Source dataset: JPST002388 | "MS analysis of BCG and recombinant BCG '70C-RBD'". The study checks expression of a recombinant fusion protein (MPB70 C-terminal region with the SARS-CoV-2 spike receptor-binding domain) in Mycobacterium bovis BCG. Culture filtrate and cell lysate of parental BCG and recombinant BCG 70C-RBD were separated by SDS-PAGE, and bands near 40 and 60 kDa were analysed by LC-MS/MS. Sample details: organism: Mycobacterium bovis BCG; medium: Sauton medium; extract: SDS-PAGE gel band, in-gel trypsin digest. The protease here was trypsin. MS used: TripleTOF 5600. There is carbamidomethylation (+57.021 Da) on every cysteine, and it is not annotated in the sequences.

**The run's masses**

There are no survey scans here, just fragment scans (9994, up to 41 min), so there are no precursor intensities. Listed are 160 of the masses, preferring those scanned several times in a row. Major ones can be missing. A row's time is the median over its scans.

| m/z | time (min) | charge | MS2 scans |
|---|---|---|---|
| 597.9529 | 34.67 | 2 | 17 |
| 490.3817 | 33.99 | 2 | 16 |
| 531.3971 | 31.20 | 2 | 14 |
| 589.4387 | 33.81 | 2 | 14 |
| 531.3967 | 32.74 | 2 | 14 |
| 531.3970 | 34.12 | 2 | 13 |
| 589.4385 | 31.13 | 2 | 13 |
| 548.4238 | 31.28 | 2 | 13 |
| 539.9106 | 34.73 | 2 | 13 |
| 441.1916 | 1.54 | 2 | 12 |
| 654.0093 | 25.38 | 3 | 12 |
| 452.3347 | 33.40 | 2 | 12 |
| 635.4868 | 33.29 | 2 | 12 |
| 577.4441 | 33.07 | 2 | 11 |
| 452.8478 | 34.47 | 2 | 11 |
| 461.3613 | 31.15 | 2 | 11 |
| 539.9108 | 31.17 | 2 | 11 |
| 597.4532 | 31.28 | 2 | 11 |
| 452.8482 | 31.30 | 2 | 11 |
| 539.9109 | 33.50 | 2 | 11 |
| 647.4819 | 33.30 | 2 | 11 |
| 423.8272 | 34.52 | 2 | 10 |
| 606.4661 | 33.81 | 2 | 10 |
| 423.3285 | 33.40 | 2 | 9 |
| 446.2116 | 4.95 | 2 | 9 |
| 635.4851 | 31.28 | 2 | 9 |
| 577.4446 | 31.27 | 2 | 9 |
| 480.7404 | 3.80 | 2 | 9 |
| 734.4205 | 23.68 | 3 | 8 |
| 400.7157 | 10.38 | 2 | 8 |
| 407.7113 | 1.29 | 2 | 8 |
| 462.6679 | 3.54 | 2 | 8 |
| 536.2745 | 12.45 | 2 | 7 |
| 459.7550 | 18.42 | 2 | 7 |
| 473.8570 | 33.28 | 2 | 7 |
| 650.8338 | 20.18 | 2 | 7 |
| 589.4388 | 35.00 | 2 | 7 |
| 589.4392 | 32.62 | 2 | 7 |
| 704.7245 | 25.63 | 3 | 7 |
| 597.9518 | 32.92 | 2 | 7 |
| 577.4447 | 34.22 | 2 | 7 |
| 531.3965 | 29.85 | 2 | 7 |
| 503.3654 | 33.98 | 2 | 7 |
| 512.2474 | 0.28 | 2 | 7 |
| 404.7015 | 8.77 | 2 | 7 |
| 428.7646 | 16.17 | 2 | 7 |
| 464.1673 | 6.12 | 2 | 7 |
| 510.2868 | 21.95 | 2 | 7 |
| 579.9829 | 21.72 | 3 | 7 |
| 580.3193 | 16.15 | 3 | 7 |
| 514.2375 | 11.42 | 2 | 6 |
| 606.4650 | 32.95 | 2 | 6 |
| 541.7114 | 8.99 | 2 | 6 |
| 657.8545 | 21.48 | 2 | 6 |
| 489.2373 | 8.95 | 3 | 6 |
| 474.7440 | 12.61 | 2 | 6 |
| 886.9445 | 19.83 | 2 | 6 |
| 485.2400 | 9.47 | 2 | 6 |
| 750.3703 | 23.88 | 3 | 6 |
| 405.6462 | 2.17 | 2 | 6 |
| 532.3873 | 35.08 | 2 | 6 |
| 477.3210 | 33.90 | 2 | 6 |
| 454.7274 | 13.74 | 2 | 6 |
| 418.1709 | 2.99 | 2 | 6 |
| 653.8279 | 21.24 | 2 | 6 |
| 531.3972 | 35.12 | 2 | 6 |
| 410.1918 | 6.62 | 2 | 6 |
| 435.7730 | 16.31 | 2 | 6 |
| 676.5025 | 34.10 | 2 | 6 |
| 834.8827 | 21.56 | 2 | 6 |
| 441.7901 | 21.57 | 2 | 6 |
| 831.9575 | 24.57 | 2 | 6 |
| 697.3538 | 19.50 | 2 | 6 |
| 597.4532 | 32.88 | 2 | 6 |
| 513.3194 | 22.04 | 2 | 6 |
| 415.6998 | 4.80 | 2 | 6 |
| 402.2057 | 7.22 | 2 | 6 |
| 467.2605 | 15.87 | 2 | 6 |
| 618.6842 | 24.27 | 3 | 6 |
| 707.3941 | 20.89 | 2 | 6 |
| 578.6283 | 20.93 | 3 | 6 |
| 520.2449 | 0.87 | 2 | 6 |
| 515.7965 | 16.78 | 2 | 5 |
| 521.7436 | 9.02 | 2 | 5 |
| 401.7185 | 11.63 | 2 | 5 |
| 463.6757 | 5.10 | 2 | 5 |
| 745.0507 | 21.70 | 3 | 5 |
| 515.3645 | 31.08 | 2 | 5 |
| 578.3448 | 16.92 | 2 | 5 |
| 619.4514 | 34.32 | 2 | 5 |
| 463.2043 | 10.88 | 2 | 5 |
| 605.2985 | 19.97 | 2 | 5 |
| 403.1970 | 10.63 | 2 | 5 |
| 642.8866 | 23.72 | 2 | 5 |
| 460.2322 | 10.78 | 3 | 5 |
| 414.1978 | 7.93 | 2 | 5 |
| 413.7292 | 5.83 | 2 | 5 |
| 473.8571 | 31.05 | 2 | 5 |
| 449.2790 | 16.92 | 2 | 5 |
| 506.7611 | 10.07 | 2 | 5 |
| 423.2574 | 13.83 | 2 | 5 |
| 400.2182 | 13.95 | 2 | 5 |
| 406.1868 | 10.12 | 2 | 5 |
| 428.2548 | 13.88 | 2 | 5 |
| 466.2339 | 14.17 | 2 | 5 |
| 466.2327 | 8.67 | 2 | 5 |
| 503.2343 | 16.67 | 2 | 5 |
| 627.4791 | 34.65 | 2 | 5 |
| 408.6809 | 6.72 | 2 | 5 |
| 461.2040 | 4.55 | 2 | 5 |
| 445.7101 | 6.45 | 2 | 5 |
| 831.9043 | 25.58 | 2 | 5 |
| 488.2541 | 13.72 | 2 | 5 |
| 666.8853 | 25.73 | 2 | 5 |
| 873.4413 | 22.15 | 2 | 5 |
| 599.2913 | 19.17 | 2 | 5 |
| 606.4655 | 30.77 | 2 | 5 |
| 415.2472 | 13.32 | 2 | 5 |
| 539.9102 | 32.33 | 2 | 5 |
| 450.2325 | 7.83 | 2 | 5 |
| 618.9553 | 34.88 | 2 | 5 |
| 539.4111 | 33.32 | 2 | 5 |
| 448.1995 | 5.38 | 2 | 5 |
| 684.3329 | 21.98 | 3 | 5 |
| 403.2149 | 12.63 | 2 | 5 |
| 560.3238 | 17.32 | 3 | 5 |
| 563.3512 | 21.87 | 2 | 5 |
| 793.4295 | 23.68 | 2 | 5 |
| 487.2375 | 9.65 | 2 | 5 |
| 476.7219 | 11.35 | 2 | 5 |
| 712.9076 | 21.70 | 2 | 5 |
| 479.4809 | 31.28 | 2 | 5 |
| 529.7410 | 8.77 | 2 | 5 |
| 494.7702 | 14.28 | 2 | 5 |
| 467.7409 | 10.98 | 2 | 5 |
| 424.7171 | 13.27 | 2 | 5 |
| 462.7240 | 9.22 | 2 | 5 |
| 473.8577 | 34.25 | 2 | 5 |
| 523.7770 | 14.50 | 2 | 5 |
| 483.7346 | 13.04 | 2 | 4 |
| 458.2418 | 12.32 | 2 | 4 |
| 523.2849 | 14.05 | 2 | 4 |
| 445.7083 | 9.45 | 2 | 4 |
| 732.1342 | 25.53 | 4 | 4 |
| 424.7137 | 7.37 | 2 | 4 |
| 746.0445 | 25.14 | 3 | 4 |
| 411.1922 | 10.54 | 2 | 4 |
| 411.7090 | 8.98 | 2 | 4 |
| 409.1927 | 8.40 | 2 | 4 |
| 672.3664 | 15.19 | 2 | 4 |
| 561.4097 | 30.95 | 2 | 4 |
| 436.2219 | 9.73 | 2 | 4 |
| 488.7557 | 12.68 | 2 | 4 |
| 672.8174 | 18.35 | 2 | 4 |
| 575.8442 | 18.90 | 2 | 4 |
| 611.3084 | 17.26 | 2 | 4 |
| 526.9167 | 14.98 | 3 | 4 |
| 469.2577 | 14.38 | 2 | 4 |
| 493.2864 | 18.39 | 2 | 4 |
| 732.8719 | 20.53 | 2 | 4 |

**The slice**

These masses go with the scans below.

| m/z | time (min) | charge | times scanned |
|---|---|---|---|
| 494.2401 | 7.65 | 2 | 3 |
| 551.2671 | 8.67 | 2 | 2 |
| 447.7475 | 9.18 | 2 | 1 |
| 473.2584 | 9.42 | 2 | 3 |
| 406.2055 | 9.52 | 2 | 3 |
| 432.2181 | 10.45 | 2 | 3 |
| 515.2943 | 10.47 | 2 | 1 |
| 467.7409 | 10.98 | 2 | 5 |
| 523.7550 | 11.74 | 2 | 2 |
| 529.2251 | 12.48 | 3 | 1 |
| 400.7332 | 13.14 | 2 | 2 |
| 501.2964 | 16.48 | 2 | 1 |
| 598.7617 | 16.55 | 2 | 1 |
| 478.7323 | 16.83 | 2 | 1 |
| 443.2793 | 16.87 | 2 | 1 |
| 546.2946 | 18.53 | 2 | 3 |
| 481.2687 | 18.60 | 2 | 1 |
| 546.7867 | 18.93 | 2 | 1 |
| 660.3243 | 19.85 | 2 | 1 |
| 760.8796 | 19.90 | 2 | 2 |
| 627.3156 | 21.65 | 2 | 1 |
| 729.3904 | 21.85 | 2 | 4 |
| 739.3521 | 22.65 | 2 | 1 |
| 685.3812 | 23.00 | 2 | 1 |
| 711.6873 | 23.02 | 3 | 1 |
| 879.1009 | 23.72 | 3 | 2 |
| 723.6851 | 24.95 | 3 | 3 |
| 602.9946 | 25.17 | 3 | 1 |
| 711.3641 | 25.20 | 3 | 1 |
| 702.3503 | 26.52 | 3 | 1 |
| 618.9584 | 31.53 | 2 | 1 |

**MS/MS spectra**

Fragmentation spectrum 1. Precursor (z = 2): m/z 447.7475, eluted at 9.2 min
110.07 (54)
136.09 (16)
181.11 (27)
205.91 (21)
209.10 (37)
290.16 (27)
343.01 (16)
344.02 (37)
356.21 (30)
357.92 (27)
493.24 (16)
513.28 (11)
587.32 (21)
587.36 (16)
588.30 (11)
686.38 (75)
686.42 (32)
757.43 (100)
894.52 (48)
Match: HAVGQAVGR (99%)
Ions assigned:
110.07 → immonium H
181.11 → a2
209.10 → b2
290.16 → b3-H2O
493.24 → b5
513.28 → y5-NH3
587.32 → y6
686.38 → y7
757.43 → y8

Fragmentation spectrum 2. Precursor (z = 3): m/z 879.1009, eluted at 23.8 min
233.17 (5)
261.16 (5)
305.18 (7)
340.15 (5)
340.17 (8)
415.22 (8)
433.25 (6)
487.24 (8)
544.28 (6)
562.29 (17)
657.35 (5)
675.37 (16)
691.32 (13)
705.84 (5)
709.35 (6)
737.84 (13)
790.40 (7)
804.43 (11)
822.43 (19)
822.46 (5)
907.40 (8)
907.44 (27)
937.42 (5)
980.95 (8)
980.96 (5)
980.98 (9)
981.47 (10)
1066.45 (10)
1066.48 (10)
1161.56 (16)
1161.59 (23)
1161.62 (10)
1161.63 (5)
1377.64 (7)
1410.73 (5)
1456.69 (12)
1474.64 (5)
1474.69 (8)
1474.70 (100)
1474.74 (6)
Match: FIATEIFPGGQPPTIEM(ox)VEEQSAK (99%)
Ions assigned:
233.17 → a2
261.16 → b2
305.18 → y3
340.17 → PGGQ internal
415.22 → b4-H2O
433.25 → b4
544.28 → b5-H2O
562.29 → b5
657.35 → b6-H2O
675.37 → b6
691.32 → y6
737.84 → y13^2+
790.40 → y7
804.43 → b7-H2O
822.43 → b7
907.44 → y17^2+
937.42 → y8
980.96 → y18^2+
981.47 → y18^2+ isotope
1066.48 → y9
1161.56 → y10-H2O
1161.59 → b11
1377.64 → y12
1456.69 → b14
1474.70 → y13

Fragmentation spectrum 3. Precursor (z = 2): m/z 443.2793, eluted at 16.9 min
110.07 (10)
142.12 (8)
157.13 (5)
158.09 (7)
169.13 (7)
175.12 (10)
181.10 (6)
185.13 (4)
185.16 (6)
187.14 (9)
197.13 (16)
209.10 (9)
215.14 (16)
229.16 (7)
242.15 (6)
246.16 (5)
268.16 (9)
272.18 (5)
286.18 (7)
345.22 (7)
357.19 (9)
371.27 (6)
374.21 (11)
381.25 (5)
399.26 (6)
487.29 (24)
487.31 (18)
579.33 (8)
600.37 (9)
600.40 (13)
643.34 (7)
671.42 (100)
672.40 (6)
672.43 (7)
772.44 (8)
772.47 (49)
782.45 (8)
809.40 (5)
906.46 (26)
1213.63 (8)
Match: ITALLQAR (99%)
Ions assigned:
157.13 → AL-CO internal
158.09 → y1-NH3
175.12 → y1
185.13 → AL internal
187.14 → a2
197.13 → b2-H2O
215.14 → b2
242.15 → LQ internal
246.16 → y2
268.16 → b3-H2O
286.18 → b3
357.19 → y3-NH3
371.27 → a4
374.21 → y3
381.25 → b4-H2O
399.26 → b4
487.29 → y4
600.37 → y5
671.42 → y6
672.43 → y6 isotope
772.47 → y7
Likely interfering peptide: LVAHPTESFGLR (3+), giving y3 345.22, y5 579.33, y7 809.40, y8 906.46, y11 1213.63

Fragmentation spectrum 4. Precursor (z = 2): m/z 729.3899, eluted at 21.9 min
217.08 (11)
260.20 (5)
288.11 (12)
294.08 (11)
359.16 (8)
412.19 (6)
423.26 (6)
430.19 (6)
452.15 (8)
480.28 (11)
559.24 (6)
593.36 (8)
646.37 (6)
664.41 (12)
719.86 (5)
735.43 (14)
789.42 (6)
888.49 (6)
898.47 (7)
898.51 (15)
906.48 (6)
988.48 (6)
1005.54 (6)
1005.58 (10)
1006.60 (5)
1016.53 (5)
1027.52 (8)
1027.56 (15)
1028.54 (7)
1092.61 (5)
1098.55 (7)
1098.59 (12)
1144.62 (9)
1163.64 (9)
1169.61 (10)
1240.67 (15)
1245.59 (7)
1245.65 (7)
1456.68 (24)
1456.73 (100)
Match: IAEGAGAVAVMALER (85%)
Ions assigned:
480.28 → y9^2+
789.42 → y7
888.49 → y8
1016.53 → y10
1144.62 → y12

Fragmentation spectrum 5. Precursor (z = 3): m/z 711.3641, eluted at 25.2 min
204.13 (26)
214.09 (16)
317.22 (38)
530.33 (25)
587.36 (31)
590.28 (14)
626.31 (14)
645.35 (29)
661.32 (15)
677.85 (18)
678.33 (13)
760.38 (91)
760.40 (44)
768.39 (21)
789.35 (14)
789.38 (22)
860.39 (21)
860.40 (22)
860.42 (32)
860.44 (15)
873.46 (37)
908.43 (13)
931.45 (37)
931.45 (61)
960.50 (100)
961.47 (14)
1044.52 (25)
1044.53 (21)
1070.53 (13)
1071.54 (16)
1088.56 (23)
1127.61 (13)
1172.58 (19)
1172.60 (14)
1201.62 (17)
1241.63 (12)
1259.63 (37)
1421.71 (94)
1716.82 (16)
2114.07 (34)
Match: YPLSEAQAALQSLDDGGVLGK (99%)
Ions assigned:
204.13 → y2
317.22 → y3
530.33 → y6
590.28 → b5
626.31 → PLSEAQ internal
645.35 → y7
661.32 → b6
760.38 → y8
789.38 → b7
860.42 → b8
873.46 → y9
931.45 → b9
960.50 → y10
1044.53 → b10
1070.53 → y11-H2O
1071.54 → y11-NH3
1088.56 → y11
1172.60 → b11
1201.62 → y12
1241.63 → b12-H2O
1259.63 → b12
1716.82 → b17

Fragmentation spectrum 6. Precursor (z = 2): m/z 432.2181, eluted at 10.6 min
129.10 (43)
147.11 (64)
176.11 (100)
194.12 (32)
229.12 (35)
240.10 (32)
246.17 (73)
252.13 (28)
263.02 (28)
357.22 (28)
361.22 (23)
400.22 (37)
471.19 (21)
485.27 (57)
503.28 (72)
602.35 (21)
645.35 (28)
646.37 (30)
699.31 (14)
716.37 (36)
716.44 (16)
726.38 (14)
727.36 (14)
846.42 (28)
Match: M(ox)NVEQVK (99%)
Ions assigned:
129.10 → y1-H2O
147.11 → y1
357.22 → y3-NH3
400.22 → prec-CH4SO^2+
485.27 → y4-H2O
503.28 → y4
602.35 → y5
699.31 → b6-H2O
716.37 → y6

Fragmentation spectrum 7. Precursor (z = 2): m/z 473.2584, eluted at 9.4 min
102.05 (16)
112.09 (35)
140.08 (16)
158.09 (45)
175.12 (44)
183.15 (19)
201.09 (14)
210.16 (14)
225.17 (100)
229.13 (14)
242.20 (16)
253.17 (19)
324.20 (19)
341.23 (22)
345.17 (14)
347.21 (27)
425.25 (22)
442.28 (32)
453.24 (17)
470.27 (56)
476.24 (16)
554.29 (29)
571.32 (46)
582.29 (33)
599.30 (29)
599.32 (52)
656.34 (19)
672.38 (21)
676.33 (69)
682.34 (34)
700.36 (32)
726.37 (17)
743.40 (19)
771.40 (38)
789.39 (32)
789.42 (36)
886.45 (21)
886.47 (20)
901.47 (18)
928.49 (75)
Match: RIAEETAR (99%)
Ions assigned:
102.05 → immonium E
112.09 → immonium R-NH3
158.09 → y1-NH3
175.12 → y1
201.09 → AE internal
229.13 → y2-NH3
242.20 → a2
253.17 → b2-NH3
324.20 → b3-NH3
341.23 → b3
347.21 → y3
442.28 → a4
453.24 → b4-NH3
470.27 → b4
476.24 → y4
571.32 → a5
582.29 → b5-NH3
599.32 → b5
672.38 → a6
676.33 → y6
682.34 → b6-H2O
700.36 → b6
743.40 → a7
771.40 → b7
789.42 → y7

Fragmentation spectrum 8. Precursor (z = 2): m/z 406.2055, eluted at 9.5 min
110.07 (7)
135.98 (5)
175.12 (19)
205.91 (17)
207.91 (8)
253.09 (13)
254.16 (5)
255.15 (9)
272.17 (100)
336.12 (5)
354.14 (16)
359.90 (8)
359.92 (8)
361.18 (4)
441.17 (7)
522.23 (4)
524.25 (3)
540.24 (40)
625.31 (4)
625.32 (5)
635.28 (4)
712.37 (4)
Match: VSTHDPR (99%)
Ions assigned:
110.07 → immonium H
175.12 → y1
253.09 → HD internal
254.16 → y2-H2O
255.15 → y2-NH3
272.17 → y2
354.14 → THD internal
441.17 → STHD internal
522.23 → b5-H2O
524.25 → y4
540.24 → b5
625.31 → y5

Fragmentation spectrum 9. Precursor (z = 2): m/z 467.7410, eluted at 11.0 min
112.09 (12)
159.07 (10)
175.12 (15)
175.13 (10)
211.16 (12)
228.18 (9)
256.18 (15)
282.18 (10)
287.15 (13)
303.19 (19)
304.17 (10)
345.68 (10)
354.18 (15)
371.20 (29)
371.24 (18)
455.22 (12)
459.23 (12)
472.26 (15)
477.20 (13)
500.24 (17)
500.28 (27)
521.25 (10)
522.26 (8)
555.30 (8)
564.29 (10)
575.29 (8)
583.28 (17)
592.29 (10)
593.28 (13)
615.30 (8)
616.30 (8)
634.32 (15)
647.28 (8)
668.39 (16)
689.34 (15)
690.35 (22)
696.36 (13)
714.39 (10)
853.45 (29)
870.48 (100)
Match: RVDEM(ox)IR (99%)
Ions assigned:
112.09 → immonium R-NH3
175.12 → y1
228.18 → a2
256.18 → b2
354.18 → b3-NH3
371.20 → b3
371.24 → y3-CH4SO
459.23 → prec-NH3^2+
472.26 → a4
500.24 → b4
500.28 → y4-CH4SO
564.29 → y4
583.28 → b5-CH4SO
615.30 → y5-CH4SO
647.28 → b5
696.36 → b6-CH4SO
714.39 → y6-CH4SO

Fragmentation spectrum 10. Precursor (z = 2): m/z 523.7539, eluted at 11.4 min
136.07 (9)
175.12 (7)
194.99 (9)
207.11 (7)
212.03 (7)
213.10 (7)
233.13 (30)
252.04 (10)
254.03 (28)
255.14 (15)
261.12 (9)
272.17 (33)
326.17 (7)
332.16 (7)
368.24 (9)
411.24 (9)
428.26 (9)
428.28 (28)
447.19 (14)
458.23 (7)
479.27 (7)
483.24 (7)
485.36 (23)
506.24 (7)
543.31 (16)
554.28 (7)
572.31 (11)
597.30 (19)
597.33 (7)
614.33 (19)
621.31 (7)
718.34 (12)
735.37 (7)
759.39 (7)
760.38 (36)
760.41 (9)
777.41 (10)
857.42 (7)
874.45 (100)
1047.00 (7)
Match: GDPYADRPR (99%)
Ions assigned:
136.07 → immonium Y
175.12 → y1
233.13 → PY-CO internal
255.14 → y2-NH3
261.12 → PY internal
272.17 → y2
332.16 → PYA internal
411.24 → y3-NH3
428.28 → y3
447.19 → DPYA internal
506.24 → YADR internal
543.31 → y4
597.30 → y5-NH3
614.33 → y5
759.39 → y6-H2O
760.38 → y6-NH3
777.41 → y6
857.42 → y7-NH3
874.45 → y7

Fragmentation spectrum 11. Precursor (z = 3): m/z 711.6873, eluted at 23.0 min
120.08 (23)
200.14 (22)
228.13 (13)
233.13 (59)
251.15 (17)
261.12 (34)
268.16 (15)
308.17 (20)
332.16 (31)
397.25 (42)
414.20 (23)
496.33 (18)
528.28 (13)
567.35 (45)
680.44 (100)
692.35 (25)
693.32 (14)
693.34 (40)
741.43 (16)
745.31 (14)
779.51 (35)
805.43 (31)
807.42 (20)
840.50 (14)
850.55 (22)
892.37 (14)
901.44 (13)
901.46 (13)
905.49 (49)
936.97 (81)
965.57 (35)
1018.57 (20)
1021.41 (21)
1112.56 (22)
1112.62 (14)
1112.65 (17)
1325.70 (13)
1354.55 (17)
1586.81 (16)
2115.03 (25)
Match: M(ox)IANTSEEEFDAVIAVHLK (99%)
Ions assigned:
120.08 → immonium F
233.13 → a2
251.15 → HL internal
261.12 → b2
268.16 → b3-CH4SO
308.17 → AVH internal
332.16 → b3
397.25 → y3
496.33 → y4
567.35 → y5
680.44 → y6
745.31 → b7-H2O
779.51 → y7
850.55 → y8
892.37 → b8
901.46 → y16^2+
936.97 → y17^2+
965.57 → y9
1021.41 → b9
1112.65 → y10
1354.55 → b12
1586.81 → y14
Likely interfering peptide: NIDALATDGQLIVIGM(ox)QGGVK (3+), giving b2 228.13, b4 414.20, y7 692.35, y8 805.43, b11 1112.56

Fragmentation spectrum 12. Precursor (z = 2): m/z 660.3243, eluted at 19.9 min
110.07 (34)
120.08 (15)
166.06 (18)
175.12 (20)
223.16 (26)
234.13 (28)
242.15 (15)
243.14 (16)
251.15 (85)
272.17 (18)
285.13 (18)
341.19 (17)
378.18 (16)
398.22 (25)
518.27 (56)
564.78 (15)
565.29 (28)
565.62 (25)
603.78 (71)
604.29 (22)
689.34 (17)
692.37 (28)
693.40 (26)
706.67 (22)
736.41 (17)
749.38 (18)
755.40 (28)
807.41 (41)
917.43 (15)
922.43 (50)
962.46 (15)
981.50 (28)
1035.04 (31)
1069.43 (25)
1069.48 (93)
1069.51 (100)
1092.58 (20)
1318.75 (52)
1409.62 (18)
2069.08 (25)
Match: IHFDDLQFER (99%)
Ions assigned:
110.07 → immonium H
120.08 → immonium F
175.12 → y1
223.16 → a2
251.15 → b2
398.22 → b3
603.78 → y9^2+
692.37 → y5
807.41 → y6
922.43 → y7
1069.48 → y8

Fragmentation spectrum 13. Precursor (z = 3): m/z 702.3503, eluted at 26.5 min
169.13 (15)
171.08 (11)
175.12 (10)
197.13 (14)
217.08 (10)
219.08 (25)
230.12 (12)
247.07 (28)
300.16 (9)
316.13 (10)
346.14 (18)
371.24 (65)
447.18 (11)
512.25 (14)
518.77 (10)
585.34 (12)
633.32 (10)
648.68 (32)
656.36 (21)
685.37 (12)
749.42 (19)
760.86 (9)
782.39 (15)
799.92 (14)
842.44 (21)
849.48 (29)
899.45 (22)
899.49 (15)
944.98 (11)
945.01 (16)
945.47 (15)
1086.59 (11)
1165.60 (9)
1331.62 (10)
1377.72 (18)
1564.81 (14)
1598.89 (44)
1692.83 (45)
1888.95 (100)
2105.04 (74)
Match: TDPVEWLVEHGWAVDPVR (99%)
Ions assigned:
169.13 → PV-CO internal
175.12 → y1
197.13 → PV internal
217.08 → b2
300.16 → WL internal
371.24 → y3
518.77 → y9^2+
585.34 → y5
656.36 → y6
760.86 → b13^2+
782.39 → y13^2+
842.44 → y7
899.49 → y8
944.98 → y16^2+
945.47 → y16^2+ isotope
1165.60 → y10
1377.72 → y12
1692.83 → y14
1888.95 → y16
2105.04 → prec

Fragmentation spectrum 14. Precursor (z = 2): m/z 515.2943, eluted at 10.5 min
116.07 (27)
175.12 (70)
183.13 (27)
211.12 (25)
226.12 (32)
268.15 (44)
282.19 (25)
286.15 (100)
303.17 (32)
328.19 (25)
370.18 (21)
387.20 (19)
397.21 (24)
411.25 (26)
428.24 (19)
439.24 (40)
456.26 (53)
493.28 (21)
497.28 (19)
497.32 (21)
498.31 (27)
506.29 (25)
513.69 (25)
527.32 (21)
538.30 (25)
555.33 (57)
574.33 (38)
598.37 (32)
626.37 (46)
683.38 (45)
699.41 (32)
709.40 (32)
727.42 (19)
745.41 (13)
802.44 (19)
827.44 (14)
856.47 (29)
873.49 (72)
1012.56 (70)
Match: RAVEVATQR (99%)
Ions assigned:
175.12 → y1
211.12 → b2-NH3
286.15 → y2-NH3
303.17 → y2
387.20 → y3-NH3
428.24 → b8^2+
439.24 → b4-NH3
456.26 → b4
506.29 → prec-H2O^2+
538.30 → b5-NH3
555.33 → b5
574.33 → y5
598.37 → a6
626.37 → b6
699.41 → a7
709.40 → b7-H2O
727.42 → b7
802.44 → y7
856.47 → y8-NH3
873.49 → y8

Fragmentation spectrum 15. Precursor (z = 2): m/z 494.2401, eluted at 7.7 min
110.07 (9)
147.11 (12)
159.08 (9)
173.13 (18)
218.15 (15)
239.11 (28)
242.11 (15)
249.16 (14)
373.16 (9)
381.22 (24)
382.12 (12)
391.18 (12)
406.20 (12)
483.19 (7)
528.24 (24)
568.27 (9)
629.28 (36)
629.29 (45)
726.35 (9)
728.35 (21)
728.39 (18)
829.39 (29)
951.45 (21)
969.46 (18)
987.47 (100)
Match: GTTVTHEDK (99%)
Ions assigned:
110.07 → immonium H
147.11 → y1
159.08 → b2
242.11 → b3-H2O
373.16 → y3-H2O
391.18 → y3
406.20 → y7-H2O^2+
528.24 → y4
629.29 → y5
726.35 → b7
728.35 → y6
829.39 → y7
987.47 → prec

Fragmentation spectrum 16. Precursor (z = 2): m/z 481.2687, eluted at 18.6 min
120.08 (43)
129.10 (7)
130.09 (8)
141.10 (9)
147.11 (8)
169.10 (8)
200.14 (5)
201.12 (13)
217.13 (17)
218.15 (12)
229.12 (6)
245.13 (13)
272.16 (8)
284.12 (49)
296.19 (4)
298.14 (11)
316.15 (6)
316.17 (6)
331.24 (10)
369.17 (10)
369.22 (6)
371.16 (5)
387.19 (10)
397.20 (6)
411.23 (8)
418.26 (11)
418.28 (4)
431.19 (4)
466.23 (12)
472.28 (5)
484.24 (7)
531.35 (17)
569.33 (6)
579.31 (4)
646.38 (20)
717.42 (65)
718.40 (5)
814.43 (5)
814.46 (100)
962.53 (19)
Match: FPADISLAK (99%)
Ions assigned:
120.08 → immonium F
129.10 → y1-H2O
130.09 → y1-NH3
141.10 → PA-CO internal
147.11 → y1
169.10 → PA internal
200.14 → y2-H2O
201.12 → y2-NH3
217.13 → a2
218.15 → y2
229.12 → DI internal
245.13 → b2
272.16 → SLA internal
284.12 → PAD internal
298.14 → DIS-H2O internal
316.15 → DIS internal
316.17 → b3
331.24 → y3
387.19 → ADIS internal
397.20 → PADI internal
418.26 → y4
431.19 → b4
472.28 → prec-H2O^2+
484.24 → PADIS internal
531.35 → y5
646.38 → y6
717.42 → y7
814.46 → y8

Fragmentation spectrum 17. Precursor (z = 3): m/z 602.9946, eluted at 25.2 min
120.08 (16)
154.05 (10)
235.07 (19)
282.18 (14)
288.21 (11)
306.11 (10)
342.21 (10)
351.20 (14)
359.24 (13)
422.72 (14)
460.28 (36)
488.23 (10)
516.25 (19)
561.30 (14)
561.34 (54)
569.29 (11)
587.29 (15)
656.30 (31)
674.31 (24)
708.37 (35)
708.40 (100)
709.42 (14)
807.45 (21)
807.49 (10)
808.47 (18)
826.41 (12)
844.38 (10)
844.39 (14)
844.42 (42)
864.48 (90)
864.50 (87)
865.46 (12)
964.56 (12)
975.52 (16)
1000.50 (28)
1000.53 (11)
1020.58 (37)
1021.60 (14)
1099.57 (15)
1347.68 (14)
Match: SM(ox)APIASLGVGVFTTALR (99%)
Ions assigned:
120.08 → immonium F
235.07 → b2
282.18 → API internal
288.21 → y2
306.11 → b3
342.21 → y3-NH3
359.24 → y3
460.28 → y4
516.25 → b5
561.34 → y5
569.29 → b6-H2O
587.29 → b6
656.30 → b7-H2O
674.31 → b7
708.40 → y6
807.49 → y7
826.41 → b9-H2O
844.42 → b9
864.50 → y8
1000.50 → b11
1020.58 → y10
1099.57 → b12
1347.68 → b14

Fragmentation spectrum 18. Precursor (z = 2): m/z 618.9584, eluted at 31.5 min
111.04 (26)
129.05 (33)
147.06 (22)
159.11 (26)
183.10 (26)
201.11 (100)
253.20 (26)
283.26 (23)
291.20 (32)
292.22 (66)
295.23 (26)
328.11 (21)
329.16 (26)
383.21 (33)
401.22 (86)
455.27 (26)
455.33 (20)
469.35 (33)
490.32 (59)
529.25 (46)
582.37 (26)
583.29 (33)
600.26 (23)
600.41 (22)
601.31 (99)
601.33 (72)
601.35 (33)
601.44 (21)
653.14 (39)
Match: no peptide assigned

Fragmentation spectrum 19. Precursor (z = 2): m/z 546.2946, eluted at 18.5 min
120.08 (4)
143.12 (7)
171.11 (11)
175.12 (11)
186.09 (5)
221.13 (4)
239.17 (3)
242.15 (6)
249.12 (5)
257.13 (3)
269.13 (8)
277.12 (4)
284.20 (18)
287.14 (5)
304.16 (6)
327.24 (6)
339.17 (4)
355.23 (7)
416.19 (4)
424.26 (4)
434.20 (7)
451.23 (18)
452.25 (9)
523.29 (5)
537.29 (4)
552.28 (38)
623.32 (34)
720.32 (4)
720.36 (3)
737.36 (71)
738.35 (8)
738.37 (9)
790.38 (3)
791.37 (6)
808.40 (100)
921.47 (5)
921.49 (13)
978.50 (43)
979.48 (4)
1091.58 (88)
Match: LGLANATFER (99%)
Ions assigned:
120.08 → immonium F
143.12 → a2
171.11 → b2
175.12 → y1
186.09 → AN internal
221.13 → TF-CO internal
242.15 → GLA internal
249.12 → TF internal
257.13 → ANA internal
277.12 → FE internal
284.20 → b3
287.14 → y2-NH3
304.16 → y2
327.24 → a4
355.23 → b4
434.20 → y3-NH3
451.23 → y3
452.25 → b5-NH3
523.29 → b6-NH3
537.29 → prec-H2O^2+
552.28 → y4
623.32 → y5
737.36 → y6
738.37 → y6 isotope
790.38 → y7-H2O
791.37 → y7-NH3
808.40 → y7
921.47 → y8
978.50 → y9
1091.58 → prec

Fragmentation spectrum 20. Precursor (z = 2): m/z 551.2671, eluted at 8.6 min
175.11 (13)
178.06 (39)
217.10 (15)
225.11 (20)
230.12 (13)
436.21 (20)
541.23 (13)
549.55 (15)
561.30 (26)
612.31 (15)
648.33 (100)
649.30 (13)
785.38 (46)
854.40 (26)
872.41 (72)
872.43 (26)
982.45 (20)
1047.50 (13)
Match: TQSHSGSLER (99%)
Ions assigned:
175.11 → y1
230.12 → b2
436.21 → b4-H2O
541.23 → b5
561.30 → y5
648.33 → y6
785.38 → y7
854.40 → y8-H2O
872.43 → y8
982.45 → y9-H2O

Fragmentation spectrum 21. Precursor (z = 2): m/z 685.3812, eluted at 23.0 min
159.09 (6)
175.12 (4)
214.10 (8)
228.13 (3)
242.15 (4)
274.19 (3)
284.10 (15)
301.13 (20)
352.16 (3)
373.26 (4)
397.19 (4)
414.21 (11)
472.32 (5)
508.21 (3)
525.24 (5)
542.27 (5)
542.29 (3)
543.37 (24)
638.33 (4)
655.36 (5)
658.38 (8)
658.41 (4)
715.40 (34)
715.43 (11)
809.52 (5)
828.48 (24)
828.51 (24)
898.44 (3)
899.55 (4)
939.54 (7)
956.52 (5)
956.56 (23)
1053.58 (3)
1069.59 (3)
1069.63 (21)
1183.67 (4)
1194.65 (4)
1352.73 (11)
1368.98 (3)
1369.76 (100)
Match: WNLQLGN(deam)AVVVR (99%)
Ions assigned:
159.09 → immonium W
175.12 → y1
228.13 → NL internal
242.15 → LQ internal
274.19 → y2
284.10 → b2-NH3
301.13 → b2
373.26 → y3
397.19 → b3-NH3
414.21 → b3
472.32 → y4
525.24 → b4-NH3
542.27 → b4
543.37 → y5
638.33 → b5-NH3
655.36 → b5
658.38 → y6
715.40 → y7
828.48 → y8
898.44 → b8
939.54 → y9-NH3
956.56 → y9
1069.63 → y10
1183.67 → y11
1369.76 → prec

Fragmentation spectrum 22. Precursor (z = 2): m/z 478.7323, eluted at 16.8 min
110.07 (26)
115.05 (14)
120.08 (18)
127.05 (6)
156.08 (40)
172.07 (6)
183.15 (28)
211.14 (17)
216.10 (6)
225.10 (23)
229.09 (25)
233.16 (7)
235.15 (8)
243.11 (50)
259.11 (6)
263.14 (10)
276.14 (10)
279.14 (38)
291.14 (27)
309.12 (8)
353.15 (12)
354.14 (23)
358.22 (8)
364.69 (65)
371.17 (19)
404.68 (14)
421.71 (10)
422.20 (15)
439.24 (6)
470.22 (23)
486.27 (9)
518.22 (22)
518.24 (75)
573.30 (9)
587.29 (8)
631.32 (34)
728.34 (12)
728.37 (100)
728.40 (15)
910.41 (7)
Match: no peptide assigned

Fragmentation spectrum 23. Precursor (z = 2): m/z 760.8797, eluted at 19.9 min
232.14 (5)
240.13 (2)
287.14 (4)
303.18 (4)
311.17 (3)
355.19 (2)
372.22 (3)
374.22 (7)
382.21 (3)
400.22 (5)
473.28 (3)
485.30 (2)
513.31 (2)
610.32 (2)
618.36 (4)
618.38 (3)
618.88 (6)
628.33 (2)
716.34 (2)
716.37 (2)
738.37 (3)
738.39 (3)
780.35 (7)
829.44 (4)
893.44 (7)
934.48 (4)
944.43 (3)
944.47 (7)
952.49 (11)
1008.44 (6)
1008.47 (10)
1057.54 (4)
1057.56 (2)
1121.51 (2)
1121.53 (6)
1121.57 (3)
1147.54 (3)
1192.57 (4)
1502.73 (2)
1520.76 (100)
Match: IGSAALDLCM(ox)VAAGR (99%)
Ions assigned:
232.14 → y2
240.13 → b3-H2O
287.14 → GSAA internal
303.18 → y3
311.17 → b4-H2O
372.22 → a5
374.22 → y4
382.21 → b5-H2O
400.22 → b5
473.28 → y5
485.30 → a6
513.31 → b6
610.32 → b7-H2O
628.33 → b7
780.35 → y7
829.44 → y8-CH4SO
893.44 → y8
944.47 → y9-CH4SO
1008.47 → y9
1057.54 → y10-CH4SO
1121.53 → y10
1147.54 → b11
1192.57 → y11
1520.76 → prec

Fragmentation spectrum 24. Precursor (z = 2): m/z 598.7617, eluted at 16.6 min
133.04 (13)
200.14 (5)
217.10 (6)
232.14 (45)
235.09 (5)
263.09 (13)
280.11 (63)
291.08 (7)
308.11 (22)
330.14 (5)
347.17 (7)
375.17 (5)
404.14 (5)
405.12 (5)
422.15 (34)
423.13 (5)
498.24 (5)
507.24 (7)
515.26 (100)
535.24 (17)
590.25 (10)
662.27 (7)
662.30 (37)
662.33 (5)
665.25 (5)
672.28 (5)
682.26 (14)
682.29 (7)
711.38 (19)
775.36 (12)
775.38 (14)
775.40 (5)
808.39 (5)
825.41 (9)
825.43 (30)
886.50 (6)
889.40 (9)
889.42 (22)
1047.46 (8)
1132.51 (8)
Match: CFNIM(ox)PADGR (99%)
Ions assigned:
133.04 → a1
232.14 → y2
280.11 → a2
308.11 → b2
347.17 → y3
375.17 → NIM(ox) internal
404.14 → b3-H2O
405.12 → b3-NH3
422.15 → b3
498.24 → y5-NH3
507.24 → a4
515.26 → y5
535.24 → b4
590.25 → prec-NH3^2+
662.30 → y6
665.25 → b5-NH3
711.38 → y7-CH4SO
775.38 → y7
825.43 → y8-CH4SO
889.42 → y8

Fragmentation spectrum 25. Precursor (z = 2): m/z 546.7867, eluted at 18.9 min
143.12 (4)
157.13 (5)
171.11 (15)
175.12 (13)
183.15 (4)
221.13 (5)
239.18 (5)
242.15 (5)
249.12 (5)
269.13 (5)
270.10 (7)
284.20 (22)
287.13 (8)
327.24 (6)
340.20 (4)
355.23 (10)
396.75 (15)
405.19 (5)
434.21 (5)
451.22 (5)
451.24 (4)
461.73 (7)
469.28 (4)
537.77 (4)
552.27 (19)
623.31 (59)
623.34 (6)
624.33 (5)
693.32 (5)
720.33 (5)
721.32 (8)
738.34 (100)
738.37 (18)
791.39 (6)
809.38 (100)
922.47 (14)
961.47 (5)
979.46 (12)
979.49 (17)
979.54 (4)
Relative to scan 19, the neutral mass is about 0.98 Da heavier. The peaks in common include that scan's b2, b3, b4, y1, y3, y4 and y5. Moved by the same mass: scan 19's y6 to 738.34, y7 to 809.38, y8 to 922.47, y9 to 979.49.
Match: LGLAN(deam)ATFER (99%)
Ions assigned:
143.12 → a2
171.11 → b2
175.12 → y1
221.13 → TF-CO internal
242.15 → GLA internal
249.12 → TF internal
284.20 → b3
287.13 → y2-NH3
327.24 → a4
355.23 → b4
405.19 → y7^2+
434.21 → y3-NH3
451.22 → y3
461.73 → y8^2+
537.77 → prec-H2O^2+
552.27 → y4
623.31 → y5
624.33 → b7-H2O
720.33 → y6-H2O
721.32 → y6-NH3
738.34 → y6
791.39 → y7-H2O
809.38 → y7
922.47 → y8
961.47 → y9-H2O
979.49 → y9

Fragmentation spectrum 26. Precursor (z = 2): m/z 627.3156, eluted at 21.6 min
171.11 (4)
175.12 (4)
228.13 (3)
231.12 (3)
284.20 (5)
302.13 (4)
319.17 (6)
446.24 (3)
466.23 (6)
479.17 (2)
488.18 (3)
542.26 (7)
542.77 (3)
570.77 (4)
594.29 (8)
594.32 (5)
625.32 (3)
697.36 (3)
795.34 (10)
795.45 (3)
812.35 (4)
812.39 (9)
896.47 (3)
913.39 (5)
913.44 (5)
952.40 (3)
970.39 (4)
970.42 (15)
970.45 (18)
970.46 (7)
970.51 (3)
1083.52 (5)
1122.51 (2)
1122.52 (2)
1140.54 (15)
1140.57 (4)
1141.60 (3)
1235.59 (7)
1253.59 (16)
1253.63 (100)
Match: IGLGTW(diox)QFGSR (90%)
Ions assigned:
171.11 → b2
175.12 → y1
228.13 → GLG internal
284.20 → b3
302.13 → y3-NH3
319.17 → y3
466.23 → y4
542.26 → y9^2+
570.77 → y10^2+
594.29 → y5
795.34 → y6-NH3
812.35 → y6
913.39 → y7
952.40 → y8-H2O
970.45 → y8
1083.52 → y9
1122.52 → y10-H2O
1140.54 → y10
1253.63 → prec

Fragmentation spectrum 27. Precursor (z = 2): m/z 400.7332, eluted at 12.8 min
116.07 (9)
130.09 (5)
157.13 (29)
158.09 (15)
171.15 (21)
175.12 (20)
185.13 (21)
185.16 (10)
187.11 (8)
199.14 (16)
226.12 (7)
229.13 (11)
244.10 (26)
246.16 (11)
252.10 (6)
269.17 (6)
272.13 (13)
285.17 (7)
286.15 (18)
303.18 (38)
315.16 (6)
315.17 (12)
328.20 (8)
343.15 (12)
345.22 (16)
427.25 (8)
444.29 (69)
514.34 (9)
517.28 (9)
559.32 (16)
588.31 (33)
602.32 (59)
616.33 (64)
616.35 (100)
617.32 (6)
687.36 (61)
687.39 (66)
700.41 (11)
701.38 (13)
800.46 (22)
Match: IAGDVVAR (99%)
Ions assigned:
157.13 → a2
158.09 → y1-NH3
171.15 → VV-CO internal
175.12 → y1
185.13 → b2
199.14 → VV internal
229.13 → y2-NH3
244.10 → AGD internal
246.16 → y2
272.13 → GDV internal
328.20 → y3-NH3
345.22 → y3
427.25 → y4-NH3
444.29 → y4
559.32 → y5
616.35 → y6
687.39 → y7
800.46 → prec

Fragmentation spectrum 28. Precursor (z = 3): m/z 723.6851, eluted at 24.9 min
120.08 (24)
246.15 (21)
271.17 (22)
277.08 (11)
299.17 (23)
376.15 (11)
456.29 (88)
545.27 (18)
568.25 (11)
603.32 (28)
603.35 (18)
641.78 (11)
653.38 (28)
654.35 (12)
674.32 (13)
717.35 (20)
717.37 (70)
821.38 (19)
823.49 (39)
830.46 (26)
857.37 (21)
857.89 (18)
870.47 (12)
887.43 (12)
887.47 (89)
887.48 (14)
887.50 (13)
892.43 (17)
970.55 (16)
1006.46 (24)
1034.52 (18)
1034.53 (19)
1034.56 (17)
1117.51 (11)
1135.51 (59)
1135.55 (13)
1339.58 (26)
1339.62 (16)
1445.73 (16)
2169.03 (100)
Match: AAGVVM(ox)EFANEFGLNM(ox)PIAR (99%)
Ions assigned:
120.08 → immonium F
246.15 → y2
271.17 → a4
277.08 → M(ox)E internal
299.17 → b4
376.15 → VM(ox)E internal
456.29 → y4
545.27 → b6
603.32 → y5
653.38 → y6-CH4SO
674.32 → b7
717.37 → y6
821.38 → b8
823.49 → y8-CH4SO
830.46 → y7
870.47 → y8-NH3
887.48 → y8
892.43 → b9
970.55 → y9-CH4SO
1006.46 → b10
1034.53 → y9
1117.51 → b11-H2O
1135.51 → b11
1339.62 → b13
2169.03 → prec

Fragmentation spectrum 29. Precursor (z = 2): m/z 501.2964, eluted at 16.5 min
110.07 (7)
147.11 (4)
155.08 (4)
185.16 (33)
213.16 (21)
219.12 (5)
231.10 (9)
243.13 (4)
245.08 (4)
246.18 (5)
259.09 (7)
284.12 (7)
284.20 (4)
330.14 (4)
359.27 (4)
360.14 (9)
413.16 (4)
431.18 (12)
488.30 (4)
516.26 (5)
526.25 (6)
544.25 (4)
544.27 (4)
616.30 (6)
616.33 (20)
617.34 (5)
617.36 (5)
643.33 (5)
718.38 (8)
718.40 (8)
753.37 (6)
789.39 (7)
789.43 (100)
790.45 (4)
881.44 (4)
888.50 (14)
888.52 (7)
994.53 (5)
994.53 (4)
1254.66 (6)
Match: IVATEELVK (99%)
Ions assigned:
147.11 → y1
185.16 → a2
213.16 → b2
231.10 → TE internal
243.13 → EL internal
246.18 → y2
259.09 → EE internal
284.20 → b3
359.27 → y3
360.14 → TEE internal
431.18 → ATEE internal
488.30 → y4
617.36 → y5
643.33 → b6
718.40 → y6
789.43 → y7
888.50 → y8

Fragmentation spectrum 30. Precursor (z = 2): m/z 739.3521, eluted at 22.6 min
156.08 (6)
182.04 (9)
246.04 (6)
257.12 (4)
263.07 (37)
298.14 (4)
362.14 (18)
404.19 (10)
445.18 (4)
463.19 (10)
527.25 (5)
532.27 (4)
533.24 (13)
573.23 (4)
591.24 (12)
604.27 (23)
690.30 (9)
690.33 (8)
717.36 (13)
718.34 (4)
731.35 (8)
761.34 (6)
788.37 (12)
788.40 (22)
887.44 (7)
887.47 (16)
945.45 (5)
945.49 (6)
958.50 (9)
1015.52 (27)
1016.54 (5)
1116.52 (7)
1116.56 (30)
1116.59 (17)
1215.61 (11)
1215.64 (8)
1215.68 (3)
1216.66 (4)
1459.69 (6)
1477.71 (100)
Match: DM(ox)VTGAVALAEFTH (99%)
Ions assigned:
156.08 → y1
257.12 → y2
263.07 → b2
298.14 → b3-CH4SO
362.14 → b3
404.19 → y3
445.18 → b4-H2O
463.19 → b4
527.25 → b6-CH4SO
533.24 → y4
573.23 → b6-H2O
591.24 → b6
604.27 → y5
690.30 → b7
717.36 → y6
761.34 → b8
788.40 → y7
887.47 → y8
945.49 → b10
958.50 → y9
1015.52 → y10
1116.56 → y11
1215.64 → y12
1477.71 → prec

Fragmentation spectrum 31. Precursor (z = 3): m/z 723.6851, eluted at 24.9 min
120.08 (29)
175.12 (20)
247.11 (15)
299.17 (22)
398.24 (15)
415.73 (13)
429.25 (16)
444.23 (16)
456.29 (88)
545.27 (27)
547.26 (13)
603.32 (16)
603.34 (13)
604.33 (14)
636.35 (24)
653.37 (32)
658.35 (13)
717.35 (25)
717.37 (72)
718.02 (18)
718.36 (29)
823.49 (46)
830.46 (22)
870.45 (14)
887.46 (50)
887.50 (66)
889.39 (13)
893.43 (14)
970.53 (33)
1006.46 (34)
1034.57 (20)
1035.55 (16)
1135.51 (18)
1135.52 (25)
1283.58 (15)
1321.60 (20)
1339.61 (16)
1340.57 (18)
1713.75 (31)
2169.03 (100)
Same precursor as scan 28 and at about the same time. The peaks in common include scan 28's b6, b10, b11, b13, y4, y5, y6 and y7.
Match: AAGVVM(ox)EFANEFGLNM(ox)PIAR (99%)
Ions assigned:
120.08 → immonium F
175.12 → y1
247.11 → VM(ox) internal
299.17 → b4
398.24 → b5
415.73 → y7^2+
444.23 → y8^2+
456.29 → y4
545.27 → b6
603.34 → y5
653.37 → y6-CH4SO
717.37 → y6
718.02 → prec-NH3^3+
718.36 → prec-NH3^3+ isotope
830.46 → y7
870.45 → y8-NH3
887.46 → y8
1006.46 → b10
1034.57 → y9
1135.51 → b11
1321.60 → b13-H2O
1339.61 → b13
1713.75 → b16
2169.03 → prec

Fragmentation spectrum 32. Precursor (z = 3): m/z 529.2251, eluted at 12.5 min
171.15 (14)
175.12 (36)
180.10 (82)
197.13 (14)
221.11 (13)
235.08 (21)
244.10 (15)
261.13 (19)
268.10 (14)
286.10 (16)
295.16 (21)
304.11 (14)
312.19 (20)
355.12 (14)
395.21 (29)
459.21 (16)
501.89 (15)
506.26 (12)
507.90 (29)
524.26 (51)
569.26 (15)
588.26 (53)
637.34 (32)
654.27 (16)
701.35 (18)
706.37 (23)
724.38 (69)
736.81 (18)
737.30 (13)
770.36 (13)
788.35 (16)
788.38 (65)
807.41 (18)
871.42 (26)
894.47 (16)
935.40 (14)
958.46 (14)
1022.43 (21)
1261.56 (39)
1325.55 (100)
Match: LMSDTSM(diox)SLEM(ox)HR (90%)
Ions assigned:
175.12 → y1
286.10 → SDT-H2O internal
295.16 → y2-NH3
304.11 → SDT internal
312.19 → y2
395.21 → y3-CH4SO
459.21 → y3
507.90 → prec-CH4SO^3+
524.26 → y4-CH4SO
588.26 → y4
637.34 → y5-CH4SO
701.35 → y5
724.38 → y6-CH4SO
736.81 → y12^2+
770.36 → y6-H2O
788.38 → y6

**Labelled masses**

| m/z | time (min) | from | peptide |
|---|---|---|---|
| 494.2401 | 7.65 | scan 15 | GTTVTHEDK |
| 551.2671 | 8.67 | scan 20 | TQSHSGSLER |
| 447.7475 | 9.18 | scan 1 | HAVGQAVGR |
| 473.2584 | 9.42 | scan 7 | RIAEETAR |
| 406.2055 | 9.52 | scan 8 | VSTHDPR |
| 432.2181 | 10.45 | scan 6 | M(ox)NVEQVK |
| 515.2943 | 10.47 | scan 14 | RAVEVATQR |
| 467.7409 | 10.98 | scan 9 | RVDEM(ox)IR |
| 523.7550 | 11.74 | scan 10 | GDPYADRPR |
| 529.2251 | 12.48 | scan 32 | LMSDTSM(diox)SLEM(ox)HR |
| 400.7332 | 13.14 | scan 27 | IAGDVVAR |
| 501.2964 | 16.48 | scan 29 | IVATEELVK |
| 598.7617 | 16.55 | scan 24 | CFNIM(ox)PADGR |
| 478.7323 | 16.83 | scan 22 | unknown |
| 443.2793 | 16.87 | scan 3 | ITALLQAR |
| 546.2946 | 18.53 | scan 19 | LGLANATFER |
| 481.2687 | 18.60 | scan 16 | FPADISLAK |
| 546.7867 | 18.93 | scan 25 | LGLAN(deam)ATFER |
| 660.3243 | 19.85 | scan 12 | IHFDDLQFER |
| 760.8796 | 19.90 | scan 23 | IGSAALDLCM(ox)VAAGR |
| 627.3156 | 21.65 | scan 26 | IGLGTW(diox)QFGSR |
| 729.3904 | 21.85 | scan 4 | IAEGAGAVAVMALER |
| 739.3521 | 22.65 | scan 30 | DM(ox)VTGAVALAEFTH |
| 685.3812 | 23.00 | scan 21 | WNLQLGN(deam)AVVVR |
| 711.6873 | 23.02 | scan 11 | M(ox)IANTSEEEFDAVIAVHLK |
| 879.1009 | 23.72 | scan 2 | FIATEIFPGGQPPTIEM(ox)VEEQSAK |
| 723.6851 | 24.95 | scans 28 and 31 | AAGVVM(ox)EFANEFGLNM(ox)PIAR |
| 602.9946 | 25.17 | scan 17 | SM(ox)APIASLGVGVFTTALR |
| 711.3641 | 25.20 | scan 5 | YPLSEAQAALQSLDDGGVLGK |
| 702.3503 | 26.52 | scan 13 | TDPVEWLVEHGWAVDPVR |
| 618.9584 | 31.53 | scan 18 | unknown |